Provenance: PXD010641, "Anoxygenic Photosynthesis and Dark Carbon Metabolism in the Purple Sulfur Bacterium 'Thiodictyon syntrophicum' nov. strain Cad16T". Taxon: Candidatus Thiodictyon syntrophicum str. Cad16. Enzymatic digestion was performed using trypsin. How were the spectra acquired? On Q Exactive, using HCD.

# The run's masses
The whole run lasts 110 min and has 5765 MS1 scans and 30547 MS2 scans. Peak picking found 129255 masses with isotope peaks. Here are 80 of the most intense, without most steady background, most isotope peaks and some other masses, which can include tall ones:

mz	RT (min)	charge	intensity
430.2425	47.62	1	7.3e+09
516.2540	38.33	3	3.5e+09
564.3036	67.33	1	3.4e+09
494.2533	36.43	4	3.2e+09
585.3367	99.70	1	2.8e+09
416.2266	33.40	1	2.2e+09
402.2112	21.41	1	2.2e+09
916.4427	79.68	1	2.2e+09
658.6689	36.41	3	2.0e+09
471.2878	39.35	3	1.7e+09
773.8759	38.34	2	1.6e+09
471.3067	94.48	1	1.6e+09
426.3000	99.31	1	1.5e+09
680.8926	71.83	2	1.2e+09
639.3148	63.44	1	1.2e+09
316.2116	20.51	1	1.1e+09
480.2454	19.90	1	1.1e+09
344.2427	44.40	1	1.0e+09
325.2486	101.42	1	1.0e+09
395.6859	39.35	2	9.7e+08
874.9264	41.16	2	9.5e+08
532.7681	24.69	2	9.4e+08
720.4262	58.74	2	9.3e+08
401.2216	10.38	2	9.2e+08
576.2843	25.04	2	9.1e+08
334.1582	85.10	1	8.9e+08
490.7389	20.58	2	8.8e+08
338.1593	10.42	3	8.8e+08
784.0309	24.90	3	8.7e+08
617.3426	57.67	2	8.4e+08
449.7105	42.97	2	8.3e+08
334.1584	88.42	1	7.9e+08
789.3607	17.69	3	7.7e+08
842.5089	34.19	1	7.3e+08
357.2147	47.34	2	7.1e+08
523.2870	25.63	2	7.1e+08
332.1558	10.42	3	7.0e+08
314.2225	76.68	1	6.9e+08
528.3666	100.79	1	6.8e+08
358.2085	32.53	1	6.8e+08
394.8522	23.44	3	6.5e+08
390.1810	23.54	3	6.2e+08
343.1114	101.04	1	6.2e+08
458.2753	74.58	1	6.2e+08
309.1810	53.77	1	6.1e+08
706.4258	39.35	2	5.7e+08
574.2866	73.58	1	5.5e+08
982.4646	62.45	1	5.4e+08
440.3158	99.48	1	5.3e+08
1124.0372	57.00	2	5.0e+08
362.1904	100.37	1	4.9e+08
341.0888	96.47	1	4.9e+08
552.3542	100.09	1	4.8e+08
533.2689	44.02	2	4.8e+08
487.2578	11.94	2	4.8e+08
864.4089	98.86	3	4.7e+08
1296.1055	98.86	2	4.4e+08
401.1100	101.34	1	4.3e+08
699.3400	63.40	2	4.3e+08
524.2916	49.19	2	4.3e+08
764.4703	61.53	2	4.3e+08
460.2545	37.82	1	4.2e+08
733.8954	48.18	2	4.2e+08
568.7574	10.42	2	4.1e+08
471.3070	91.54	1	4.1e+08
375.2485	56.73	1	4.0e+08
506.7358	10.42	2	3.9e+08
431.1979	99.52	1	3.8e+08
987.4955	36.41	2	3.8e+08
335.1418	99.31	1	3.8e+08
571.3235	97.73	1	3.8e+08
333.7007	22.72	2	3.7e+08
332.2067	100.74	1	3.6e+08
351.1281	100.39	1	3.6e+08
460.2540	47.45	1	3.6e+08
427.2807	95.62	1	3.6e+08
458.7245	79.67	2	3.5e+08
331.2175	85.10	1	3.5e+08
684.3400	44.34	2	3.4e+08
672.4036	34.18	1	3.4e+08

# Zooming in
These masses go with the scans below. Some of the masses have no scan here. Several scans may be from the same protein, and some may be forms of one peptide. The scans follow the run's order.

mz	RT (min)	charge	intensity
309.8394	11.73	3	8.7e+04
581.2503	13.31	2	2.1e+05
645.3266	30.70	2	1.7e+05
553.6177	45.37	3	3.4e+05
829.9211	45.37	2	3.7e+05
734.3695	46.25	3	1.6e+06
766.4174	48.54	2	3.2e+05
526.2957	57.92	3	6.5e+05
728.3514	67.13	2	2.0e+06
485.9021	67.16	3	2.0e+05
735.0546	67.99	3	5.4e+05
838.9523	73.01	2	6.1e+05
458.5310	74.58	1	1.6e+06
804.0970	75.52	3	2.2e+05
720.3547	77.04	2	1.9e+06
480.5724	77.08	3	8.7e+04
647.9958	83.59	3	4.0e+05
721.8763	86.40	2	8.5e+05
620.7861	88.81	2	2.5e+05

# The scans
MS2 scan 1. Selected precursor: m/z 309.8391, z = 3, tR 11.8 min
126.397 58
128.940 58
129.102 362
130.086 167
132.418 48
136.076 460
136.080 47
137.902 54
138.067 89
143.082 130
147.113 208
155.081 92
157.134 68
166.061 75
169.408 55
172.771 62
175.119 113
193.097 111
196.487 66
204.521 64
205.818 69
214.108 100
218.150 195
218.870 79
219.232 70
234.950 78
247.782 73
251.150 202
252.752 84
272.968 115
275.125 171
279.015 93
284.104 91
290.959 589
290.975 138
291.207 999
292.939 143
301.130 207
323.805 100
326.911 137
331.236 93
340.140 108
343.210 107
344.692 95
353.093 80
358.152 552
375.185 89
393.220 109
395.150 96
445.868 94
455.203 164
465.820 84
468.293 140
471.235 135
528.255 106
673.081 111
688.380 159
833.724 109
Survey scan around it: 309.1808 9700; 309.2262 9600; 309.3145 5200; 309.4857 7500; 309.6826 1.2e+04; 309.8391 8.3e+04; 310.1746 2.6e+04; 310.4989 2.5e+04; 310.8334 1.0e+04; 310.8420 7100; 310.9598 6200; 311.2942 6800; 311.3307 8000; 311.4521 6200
Proposed peptides: {"AAPGYHLAK": 0.99}
From: Alpha-1,4 glucan phosphorylase (THSYN_21245, A0A2K8UCI9, Candidatus Thiodictyon)
Peak assignments: 147.113 = y1, 218.150 = y2, 331.236 = y3, 468.293 = y4, 688.380 = y6, 344.692 = y6(2+), 393.220 = y7(2+), 143.082 = b2, 129.102 = y1-18, 130.086 = y1-17, 358.152 = internal-GYH, 455.203 = internal-PGYH, 471.235 = internal-GYHL, 136.076 = immonium Y

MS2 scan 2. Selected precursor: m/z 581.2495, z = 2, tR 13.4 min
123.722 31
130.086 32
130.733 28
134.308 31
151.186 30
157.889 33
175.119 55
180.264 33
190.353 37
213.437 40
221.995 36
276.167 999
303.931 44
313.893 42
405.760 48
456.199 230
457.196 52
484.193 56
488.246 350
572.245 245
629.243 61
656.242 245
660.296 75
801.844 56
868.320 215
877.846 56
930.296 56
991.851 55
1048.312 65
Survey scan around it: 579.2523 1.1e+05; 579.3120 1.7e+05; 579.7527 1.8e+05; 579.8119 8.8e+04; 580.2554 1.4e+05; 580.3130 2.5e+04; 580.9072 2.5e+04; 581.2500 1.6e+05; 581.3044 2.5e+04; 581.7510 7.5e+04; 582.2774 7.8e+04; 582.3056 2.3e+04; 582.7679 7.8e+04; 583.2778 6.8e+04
Proposed peptides: not identified

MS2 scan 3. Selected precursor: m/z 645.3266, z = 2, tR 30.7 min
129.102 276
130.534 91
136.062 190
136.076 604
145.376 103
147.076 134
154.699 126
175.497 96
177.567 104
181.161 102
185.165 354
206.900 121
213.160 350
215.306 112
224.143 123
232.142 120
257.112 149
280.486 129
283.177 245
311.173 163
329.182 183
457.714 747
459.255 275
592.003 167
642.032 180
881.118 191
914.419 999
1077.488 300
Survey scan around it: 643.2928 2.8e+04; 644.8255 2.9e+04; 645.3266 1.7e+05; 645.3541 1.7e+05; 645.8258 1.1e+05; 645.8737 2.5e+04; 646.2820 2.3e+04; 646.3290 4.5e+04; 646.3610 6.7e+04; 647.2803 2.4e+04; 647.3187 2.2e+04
Proposed peptides: {"VLYPNDEPSAGK": 0.55}
From: Alpha-1,4 glucan phosphorylase (THSYN_21245, A0A2K8UCI9, Candidatus Thiodictyon), if the peptide is right
Peak assignments: 459.255 = y5, 914.419 = y9, 457.714 = y9(2+), 1077.488 = y10, 213.160 = b2, 129.102 = y1-18, 185.165 = a2, 136.076 = immonium Y

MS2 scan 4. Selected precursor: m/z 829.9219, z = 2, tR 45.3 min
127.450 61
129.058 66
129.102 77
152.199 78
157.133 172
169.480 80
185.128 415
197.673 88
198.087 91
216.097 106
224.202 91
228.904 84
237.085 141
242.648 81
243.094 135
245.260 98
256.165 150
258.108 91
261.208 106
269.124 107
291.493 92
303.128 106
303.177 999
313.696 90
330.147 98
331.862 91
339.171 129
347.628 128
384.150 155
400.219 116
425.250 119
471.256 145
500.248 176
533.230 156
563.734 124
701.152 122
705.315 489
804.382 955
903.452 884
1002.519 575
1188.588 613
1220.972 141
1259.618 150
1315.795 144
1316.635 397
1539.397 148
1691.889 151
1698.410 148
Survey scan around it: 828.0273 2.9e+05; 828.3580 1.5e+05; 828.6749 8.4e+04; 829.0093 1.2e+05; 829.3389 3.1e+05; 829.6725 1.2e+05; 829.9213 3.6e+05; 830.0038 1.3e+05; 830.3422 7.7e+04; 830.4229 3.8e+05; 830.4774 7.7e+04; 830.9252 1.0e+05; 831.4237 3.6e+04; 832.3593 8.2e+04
Proposed peptides: {"ALASGAGEVVVATDDQR": 0.99}
From: 3-deoxy-manno-octulosonate cytidylyltransferase (kdsB, A0A2K8UH56, Candidatus Thiodictyon)
Peak assignments: 303.177 = y2, 533.230 = y4, 705.315 = y6, 804.382 = y7, 903.452 = y8, 1002.519 = y9, 1188.588 = y11, 1259.618 = y12, 1316.635 = y13, 185.128 = b2, 256.165 = b3, 400.219 = b5, 471.256 = b6, 157.133 = a2, 198.087 = internal-ASG-18, 216.097 = internal-ASG, 258.108 = internal-AGE

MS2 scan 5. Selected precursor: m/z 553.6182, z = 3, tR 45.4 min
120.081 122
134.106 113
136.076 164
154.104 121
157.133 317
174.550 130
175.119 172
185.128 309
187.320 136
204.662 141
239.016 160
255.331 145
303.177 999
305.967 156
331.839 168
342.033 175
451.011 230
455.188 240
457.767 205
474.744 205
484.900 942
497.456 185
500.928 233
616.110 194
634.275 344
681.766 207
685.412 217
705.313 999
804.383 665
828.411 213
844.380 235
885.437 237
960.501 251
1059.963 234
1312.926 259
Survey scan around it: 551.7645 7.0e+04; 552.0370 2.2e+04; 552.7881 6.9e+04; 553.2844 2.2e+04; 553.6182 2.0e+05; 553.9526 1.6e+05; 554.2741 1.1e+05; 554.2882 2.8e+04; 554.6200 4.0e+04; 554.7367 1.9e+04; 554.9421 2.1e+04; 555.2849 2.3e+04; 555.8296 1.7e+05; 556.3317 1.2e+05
Same neutral mass as scan 4, at another charge and at about the same time. Recurring here: that scan's b2, y2, y6 and y7.
Proposed peptides: {"ALASGAGEVVVATDDQR": 0.90}
From: 3-deoxy-manno-octulosonate cytidylyltransferase (kdsB, A0A2K8UH56, Candidatus Thiodictyon)
Peak assignments: 175.119 = y1, 303.177 = y2, 634.275 = y5, 705.313 = y6, 804.383 = y7, 185.128 = b2, 885.437 = y8-18, 157.133 = a2

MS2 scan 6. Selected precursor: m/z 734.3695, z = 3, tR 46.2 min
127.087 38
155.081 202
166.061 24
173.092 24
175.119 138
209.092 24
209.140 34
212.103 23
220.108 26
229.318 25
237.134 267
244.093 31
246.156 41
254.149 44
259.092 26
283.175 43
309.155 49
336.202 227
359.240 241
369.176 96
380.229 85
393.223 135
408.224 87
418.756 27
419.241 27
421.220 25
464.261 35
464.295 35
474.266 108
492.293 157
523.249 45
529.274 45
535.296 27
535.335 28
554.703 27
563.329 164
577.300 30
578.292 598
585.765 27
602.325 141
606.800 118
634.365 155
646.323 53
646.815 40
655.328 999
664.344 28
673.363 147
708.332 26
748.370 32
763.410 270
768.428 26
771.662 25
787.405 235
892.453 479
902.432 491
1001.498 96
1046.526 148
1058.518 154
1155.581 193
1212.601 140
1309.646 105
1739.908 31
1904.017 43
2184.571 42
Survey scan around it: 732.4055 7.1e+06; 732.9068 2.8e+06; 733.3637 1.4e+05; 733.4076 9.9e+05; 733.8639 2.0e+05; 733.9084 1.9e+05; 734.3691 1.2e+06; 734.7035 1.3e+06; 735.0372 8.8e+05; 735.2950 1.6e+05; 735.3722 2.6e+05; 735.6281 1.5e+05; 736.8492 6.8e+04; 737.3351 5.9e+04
Proposed peptides: {"VHVGVAAEEPGPGVDNAQDLAR": 0.99}
From: 3-deoxy-manno-octulosonate cytidylyltransferase (kdsB, A0A2K8UH56, Candidatus Thiodictyon)
Peak assignments: 175.119 = y1, 246.156 = y2, 359.240 = y3, 474.266 = y4, 602.325 = y5, 673.363 = y6, 787.405 = y7, 902.432 = y8, 1001.498 = y9, 1058.518 = y10, 1155.581 = y11, 578.292 = y11(2+), 1212.601 = y12, 606.800 = y12(2+), 1309.646 = y13, 655.328 = y13(2+), 237.134 = b2, 336.202 = b3, 393.223 = b4, 492.293 = b5, 563.329 = b6, 634.365 = b7, 763.410 = b8, 892.453 = b9, 1046.526 = b11, 646.323 = y13-18(2+), 646.815 = y13-17(2+), 209.140 = a2, 464.295 = a5, 535.335 = a6, 127.087 = internal-PG-28, 155.081 = internal-PG, 212.103 = internal-GPG, 244.093 = internal-QD, 254.149 = internal-PGV, 259.092 = internal-EE, 309.155 = internal-PGPG, 369.176 = internal-PGVD, 408.224 = internal-PGPGV, 523.249 = internal-PGPGVD

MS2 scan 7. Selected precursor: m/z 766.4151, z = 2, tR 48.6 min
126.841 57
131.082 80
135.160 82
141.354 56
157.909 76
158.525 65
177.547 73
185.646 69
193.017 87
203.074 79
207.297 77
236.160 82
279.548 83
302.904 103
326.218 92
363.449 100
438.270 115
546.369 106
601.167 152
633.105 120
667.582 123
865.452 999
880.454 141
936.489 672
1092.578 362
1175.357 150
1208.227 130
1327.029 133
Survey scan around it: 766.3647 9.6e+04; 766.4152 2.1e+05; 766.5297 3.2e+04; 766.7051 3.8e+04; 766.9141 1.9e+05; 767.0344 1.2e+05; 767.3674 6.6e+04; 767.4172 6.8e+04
Proposed peptides: {"SAAPLGVAPAAAPDAPR": 0.60}
From: Citrate transporter (THSYN_31220, A0A2K8UIK0, Candidatus Thiodictyon), if the peptide is right
Peak assignments: 865.452 = y9, 936.489 = y10, 1092.578 = y12, 131.082 = a2, 438.270 = internal-PLGVA

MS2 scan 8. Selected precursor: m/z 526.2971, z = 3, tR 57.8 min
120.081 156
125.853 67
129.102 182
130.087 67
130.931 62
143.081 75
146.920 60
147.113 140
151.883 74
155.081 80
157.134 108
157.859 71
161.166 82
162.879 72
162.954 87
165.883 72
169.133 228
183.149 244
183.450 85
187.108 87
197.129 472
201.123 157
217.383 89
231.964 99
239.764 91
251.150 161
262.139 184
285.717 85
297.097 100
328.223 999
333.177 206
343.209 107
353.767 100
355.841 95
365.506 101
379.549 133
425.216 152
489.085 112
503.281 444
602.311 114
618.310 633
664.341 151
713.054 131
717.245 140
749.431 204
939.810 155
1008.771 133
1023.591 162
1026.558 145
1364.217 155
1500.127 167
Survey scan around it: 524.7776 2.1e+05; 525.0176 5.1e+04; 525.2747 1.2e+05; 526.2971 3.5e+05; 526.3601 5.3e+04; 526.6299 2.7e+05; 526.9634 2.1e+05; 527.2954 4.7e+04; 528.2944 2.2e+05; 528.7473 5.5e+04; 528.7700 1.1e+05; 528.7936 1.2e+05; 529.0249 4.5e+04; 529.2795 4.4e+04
Proposed peptides: {"LQLHTVGPLDGLADK": 0.90}
From: Alpha-1,4 glucan phosphorylase (THSYN_21245, A0A2K8UCI9, Candidatus Thiodictyon)
Peak assignments: 147.113 = y1, 262.139 = y2, 333.177 = y3, 503.281 = y5, 618.310 = y6, 749.431 = b7, 129.102 = y1-18, 130.087 = y1-17

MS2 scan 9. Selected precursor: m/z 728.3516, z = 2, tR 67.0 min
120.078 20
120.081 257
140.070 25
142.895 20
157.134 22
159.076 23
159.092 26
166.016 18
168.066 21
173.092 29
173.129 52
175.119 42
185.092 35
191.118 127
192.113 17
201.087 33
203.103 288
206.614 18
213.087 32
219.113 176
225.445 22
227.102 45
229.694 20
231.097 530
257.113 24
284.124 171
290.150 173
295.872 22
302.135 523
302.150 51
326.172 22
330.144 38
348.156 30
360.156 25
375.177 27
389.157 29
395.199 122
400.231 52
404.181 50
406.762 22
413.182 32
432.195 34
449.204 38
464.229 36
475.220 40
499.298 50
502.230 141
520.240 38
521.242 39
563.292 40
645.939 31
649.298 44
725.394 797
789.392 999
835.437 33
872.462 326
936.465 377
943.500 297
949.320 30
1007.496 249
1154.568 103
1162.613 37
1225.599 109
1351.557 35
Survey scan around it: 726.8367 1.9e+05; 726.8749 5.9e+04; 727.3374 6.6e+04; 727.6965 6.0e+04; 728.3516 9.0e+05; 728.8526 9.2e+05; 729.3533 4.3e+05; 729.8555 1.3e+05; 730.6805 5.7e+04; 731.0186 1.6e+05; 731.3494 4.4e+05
Proposed peptides: {"TEAFAFPEVAM(ox)AR": 0.99}
From: Heterodisulfide reductase (THSYN_16435, A0A2K8U9W9, Candidatus Thiodictyon)
Peak assignments: 175.119 = y1, 464.229 = y4, 563.292 = y5, 789.392 = y7, 395.199 = y7(2+), 936.465 = y8, 1007.496 = y9, 1154.568 = y10, 1225.599 = y11, 231.097 = b2, 302.135 = b3, 449.204 = b4, 520.240 = b5, 400.231 = y4-64, 499.298 = y5-64, 725.394 = y7-64, 872.462 = y8-64, 943.500 = y9-64, 213.087 = b2-18, 284.124 = b3-18, 502.230 = b5-18, 649.298 = b6-18, 203.103 = a2, 173.092 = internal-EA-28, 191.118 = internal-AF-28, 201.087 = internal-EA, 219.113 = internal-AF, 227.102 = internal-PE, 290.150 = internal-AFA, 326.172 = internal-PEV, 330.144 = internal-EAF-18, 348.156 = internal-EAF, 120.081 = immonium F

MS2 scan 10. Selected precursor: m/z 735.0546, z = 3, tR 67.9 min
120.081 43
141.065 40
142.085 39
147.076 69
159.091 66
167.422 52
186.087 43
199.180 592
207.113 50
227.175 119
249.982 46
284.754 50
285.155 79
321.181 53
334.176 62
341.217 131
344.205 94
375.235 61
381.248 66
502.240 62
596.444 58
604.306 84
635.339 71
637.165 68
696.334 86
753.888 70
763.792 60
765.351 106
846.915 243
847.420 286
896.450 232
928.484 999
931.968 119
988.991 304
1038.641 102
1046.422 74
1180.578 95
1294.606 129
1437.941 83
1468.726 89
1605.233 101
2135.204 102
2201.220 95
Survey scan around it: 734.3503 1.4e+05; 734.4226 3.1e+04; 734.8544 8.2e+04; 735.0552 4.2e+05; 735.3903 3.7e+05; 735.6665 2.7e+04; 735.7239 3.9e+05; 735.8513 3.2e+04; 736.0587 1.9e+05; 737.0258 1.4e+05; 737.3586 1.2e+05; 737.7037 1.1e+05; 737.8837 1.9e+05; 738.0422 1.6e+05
Proposed peptides: {"LINAVADVINHDPQVNDSLR": 0.99}
From: Alpha-1,4 glucan phosphorylase (THSYN_21245, A0A2K8UCI9, Candidatus Thiodictyon)
Peak assignments: 375.235 = y3, 604.306 = y5, 928.484 = y8, 1180.578 = y10, 1294.606 = y11, 753.888 = y13(2+), 846.915 = y15(2+), 896.450 = y16(2+), 931.968 = y17(2+), 988.991 = y18(2+), 227.175 = b2, 341.217 = b3, 199.180 = a2, 186.087 = internal-NA, 285.155 = internal-NAV, 847.420 = y15(2+) 13C

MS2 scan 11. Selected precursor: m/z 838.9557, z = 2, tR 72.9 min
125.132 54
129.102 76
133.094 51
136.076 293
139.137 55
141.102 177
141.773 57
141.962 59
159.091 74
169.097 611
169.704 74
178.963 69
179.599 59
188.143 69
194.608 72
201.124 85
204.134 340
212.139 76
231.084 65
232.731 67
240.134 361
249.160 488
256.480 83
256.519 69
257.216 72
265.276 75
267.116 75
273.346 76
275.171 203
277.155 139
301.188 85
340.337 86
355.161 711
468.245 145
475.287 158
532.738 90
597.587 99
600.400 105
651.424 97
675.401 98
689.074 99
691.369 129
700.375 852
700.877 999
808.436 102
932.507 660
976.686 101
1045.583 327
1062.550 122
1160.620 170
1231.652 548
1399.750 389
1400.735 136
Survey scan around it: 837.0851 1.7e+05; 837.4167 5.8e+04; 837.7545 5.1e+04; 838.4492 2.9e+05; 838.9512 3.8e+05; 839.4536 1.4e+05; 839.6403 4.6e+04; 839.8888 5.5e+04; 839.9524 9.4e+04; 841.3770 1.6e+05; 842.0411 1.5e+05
Proposed peptides: {"LYPAADISEQISLAGK at M+1": 0.90}
From: Alpha-1,4 glucan phosphorylase (THSYN_21245, A0A2K8UCI9, Candidatus Thiodictyon)
Peak assignments: 204.134 = y2, 275.171 = y3, 475.287 = y5, 932.507 = y9, 1045.583 = y10, 1160.620 = y11, 1231.652 = y12, 1399.750 = y14, 700.375 = y14(2+), 277.155 = b2, 129.102 = y1-18, 691.369 = y14-18(2+), 249.160 = a2, 141.102 = internal-PA-28, 169.097 = internal-PA, 201.124 = internal-IS, 240.134 = internal-PAA, 355.161 = internal-PAAD, 468.245 = internal-PAADI, 136.076 = immonium Y, 700.877 = y14(2+) 13C

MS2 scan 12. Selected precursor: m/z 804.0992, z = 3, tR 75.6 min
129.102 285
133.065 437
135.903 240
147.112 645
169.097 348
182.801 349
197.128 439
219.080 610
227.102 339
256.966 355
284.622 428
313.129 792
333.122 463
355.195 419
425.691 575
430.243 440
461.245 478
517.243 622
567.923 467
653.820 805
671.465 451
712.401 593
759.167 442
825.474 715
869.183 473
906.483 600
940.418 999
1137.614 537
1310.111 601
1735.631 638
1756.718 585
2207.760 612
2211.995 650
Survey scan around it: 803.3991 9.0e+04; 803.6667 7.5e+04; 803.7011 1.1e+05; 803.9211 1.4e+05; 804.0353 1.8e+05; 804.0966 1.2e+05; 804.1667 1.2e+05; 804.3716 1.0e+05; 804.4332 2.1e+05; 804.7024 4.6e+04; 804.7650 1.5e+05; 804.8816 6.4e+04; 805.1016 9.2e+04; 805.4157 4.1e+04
Proposed peptides: {"M(ox)ANLAVVGSSAVNGVAQLHSELVK": 0.90}
From: Alpha-1,4 glucan phosphorylase (THSYN_21245, A0A2K8UCI9, Candidatus Thiodictyon)
Peak assignments: 147.112 = y1, 712.401 = y6, 825.474 = y7, 219.080 = b2, 333.122 = b3, 517.243 = b5, 129.102 = y1-18

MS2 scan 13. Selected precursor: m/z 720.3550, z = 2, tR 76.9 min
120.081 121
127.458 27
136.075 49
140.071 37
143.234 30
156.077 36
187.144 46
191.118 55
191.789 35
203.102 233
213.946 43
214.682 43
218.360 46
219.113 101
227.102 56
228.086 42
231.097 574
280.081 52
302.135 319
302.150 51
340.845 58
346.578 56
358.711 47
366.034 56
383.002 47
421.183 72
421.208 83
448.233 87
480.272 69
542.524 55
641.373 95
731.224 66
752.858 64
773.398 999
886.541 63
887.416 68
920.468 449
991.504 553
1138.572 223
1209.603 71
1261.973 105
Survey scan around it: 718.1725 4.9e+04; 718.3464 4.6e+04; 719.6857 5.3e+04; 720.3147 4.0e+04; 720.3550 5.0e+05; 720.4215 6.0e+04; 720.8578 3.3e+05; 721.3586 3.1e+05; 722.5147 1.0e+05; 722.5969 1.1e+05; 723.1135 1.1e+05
Relative to scan 9, this peptide measures about 15.99 Da lighter. Shared peaks include scan 9's b2 and b3. Shifted by that mass: scan 9's y4 to 448.233, y7 to 773.398, y8 to 920.468, y9 to 991.504, y10 to 1138.572.
Proposed peptides: {"TEAFAFPEVAMAR": 0.99}
From: Heterodisulfide reductase (THSYN_16435, A0A2K8U9W9, Candidatus Thiodictyon)
Peak assignments: 448.233 = y4, 773.398 = y7, 920.468 = y8, 991.504 = y9, 1138.572 = y10, 1209.603 = y11, 231.097 = b2, 302.135 = b3, 203.102 = a2, 191.118 = internal-AF-28, 219.113 = internal-AF, 227.102 = internal-PE, 120.081 = immonium F

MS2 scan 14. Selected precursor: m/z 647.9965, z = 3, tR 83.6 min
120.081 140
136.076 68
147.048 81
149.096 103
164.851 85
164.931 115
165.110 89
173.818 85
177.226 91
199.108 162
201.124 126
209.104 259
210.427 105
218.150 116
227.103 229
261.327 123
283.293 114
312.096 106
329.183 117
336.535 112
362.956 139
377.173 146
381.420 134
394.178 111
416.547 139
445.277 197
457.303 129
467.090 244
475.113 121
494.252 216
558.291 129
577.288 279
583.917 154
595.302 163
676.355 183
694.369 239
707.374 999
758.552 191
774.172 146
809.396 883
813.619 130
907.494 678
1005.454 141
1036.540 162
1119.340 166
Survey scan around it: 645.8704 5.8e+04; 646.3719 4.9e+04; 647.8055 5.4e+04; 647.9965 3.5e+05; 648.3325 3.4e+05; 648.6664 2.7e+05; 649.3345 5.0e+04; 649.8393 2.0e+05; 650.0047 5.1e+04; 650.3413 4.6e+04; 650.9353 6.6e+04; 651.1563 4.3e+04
Proposed peptides: {"HAWVTVDPESLFDVQAK": 0.99}
From: Alpha-1,4 glucan phosphorylase (THSYN_21245, A0A2K8UCI9, Candidatus Thiodictyon)
Peak assignments: 218.150 = y2, 445.277 = y4, 707.374 = y6, 907.494 = y8, 1036.540 = y9, 209.104 = b2, 494.252 = b4, 595.302 = b5, 694.369 = b6, 809.396 = b7, 201.124 = y2-17, 329.183 = y3-17, 558.291 = y10-18(2+), 377.173 = b3-18, 577.288 = b5-18, 676.355 = b6-18, 199.108 = internal-PE-28, 227.103 = internal-PE, 120.081 = immonium F

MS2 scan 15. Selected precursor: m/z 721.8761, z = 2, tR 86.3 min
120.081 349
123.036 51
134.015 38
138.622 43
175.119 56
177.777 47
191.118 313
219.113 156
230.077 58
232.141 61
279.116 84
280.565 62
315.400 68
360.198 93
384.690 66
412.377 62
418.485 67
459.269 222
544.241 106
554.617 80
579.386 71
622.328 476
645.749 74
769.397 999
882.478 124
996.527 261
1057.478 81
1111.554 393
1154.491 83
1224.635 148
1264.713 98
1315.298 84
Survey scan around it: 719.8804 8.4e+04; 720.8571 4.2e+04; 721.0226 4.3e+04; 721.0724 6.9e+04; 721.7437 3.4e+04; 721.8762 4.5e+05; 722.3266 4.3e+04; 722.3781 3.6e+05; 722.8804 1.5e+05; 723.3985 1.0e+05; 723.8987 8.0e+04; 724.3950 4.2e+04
Proposed peptides: {"AFIDNLFYVQGR": 0.99}
From: Alpha-1,4 glucan phosphorylase (THSYN_21245, A0A2K8UCI9, Candidatus Thiodictyon)
Peak assignments: 175.119 = y1, 232.141 = y2, 360.198 = y3, 459.269 = y4, 622.328 = y5, 769.397 = y6, 882.478 = y7, 996.527 = y8, 1111.554 = y9, 1224.635 = y10, 219.113 = b2, 544.241 = b5-17, 191.118 = a2, 230.077 = internal-DN, 120.081 = immonium F

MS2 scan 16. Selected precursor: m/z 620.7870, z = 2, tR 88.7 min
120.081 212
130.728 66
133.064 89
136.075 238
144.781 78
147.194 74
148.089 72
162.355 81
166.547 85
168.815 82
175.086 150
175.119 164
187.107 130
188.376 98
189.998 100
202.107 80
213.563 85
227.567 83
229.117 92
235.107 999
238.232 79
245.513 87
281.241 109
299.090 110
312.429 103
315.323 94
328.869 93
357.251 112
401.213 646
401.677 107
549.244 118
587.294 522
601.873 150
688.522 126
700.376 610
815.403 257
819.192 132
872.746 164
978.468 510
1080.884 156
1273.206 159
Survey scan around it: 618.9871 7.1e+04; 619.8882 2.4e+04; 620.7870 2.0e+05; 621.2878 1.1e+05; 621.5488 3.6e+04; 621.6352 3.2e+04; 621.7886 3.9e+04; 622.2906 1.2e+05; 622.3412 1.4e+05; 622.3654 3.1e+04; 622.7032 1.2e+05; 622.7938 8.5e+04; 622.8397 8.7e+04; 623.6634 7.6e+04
Proposed peptides: {"DFYDLWPER": 0.99}
From: Alpha-1,4 glucan phosphorylase (THSYN_21245, A0A2K8UCI9, Candidatus Thiodictyon)
Peak assignments: 175.119 = y1, 401.213 = y3, 587.294 = y4, 700.376 = y5, 815.403 = y6, 978.468 = y7, 235.107 = a2, 229.117 = internal-DL, 120.081 = immonium F, 136.075 = immonium Y

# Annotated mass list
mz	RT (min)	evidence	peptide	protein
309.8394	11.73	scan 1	AAPGYHLAK	Alpha-1,4 glucan phosphorylase (A0A2K8UCI9)
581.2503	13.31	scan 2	not assigned	-
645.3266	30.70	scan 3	VLYPNDEPSAGK (uncertain)	Alpha-1,4 glucan phosphorylase (A0A2K8UCI9), if the peptide is right
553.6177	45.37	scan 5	ALASGAGEVVVATDDQR	kdsB
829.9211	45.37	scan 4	ALASGAGEVVVATDDQR	kdsB
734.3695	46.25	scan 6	VHVGVAAEEPGPGVDNAQDLAR	kdsB
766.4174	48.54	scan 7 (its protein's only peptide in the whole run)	SAAPLGVAPAAAPDAPR (uncertain)	Citrate transporter (A0A2K8UIK0), if the peptide is right (rests on one peptide)
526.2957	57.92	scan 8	LQLHTVGPLDGLADK	Alpha-1,4 glucan phosphorylase (A0A2K8UCI9)
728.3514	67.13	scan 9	TEAFAFPEVAM(ox)AR	Heterodisulfide reductase (A0A2K8U9W9)
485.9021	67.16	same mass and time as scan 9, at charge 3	TEAFAFPEVAM(ox)AR	Heterodisulfide reductase (A0A2K8U9W9)
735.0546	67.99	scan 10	LINAVADVINHDPQVNDSLR	Alpha-1,4 glucan phosphorylase (A0A2K8UCI9)
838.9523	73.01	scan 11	LYPAADISEQISLAGK at M+1	Alpha-1,4 glucan phosphorylase (A0A2K8UCI9)
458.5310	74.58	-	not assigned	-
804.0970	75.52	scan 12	M(ox)ANLAVVGSSAVNGVAQLHSELVK	Alpha-1,4 glucan phosphorylase (A0A2K8UCI9)
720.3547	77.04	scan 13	TEAFAFPEVAMAR	Heterodisulfide reductase (A0A2K8U9W9)
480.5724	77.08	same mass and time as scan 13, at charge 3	TEAFAFPEVAMAR	Heterodisulfide reductase (A0A2K8U9W9)
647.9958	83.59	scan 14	HAWVTVDPESLFDVQAK	Alpha-1,4 glucan phosphorylase (A0A2K8UCI9)
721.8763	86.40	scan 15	AFIDNLFYVQGR	Alpha-1,4 glucan phosphorylase (A0A2K8UCI9)
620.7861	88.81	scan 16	DFYDLWPER	Alpha-1,4 glucan phosphorylase (A0A2K8UCI9)

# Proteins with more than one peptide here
- Scans 1, 8, 10, 11, 12, 14, 15 and 16: 8 peptides of Alpha-1,4 glucan phosphorylase (THSYN_21245, A0A2K8UCI9, Candidatus Thiodictyon). These scans cover residues 33-44, 318-332, 441-464, 470-478, 553-569, 610-618, 623-642 and 657-672 of its 835 residues. Scan 3 may belong here too.
- Scans 4, 5 and 6: 2 peptides of 3-deoxy-manno-octulosonate cytidylyltransferase (kdsB, A0A2K8UH56, Candidatus Thiodictyon). These scans cover residues 37-53 and 224-245 of its 252 residues.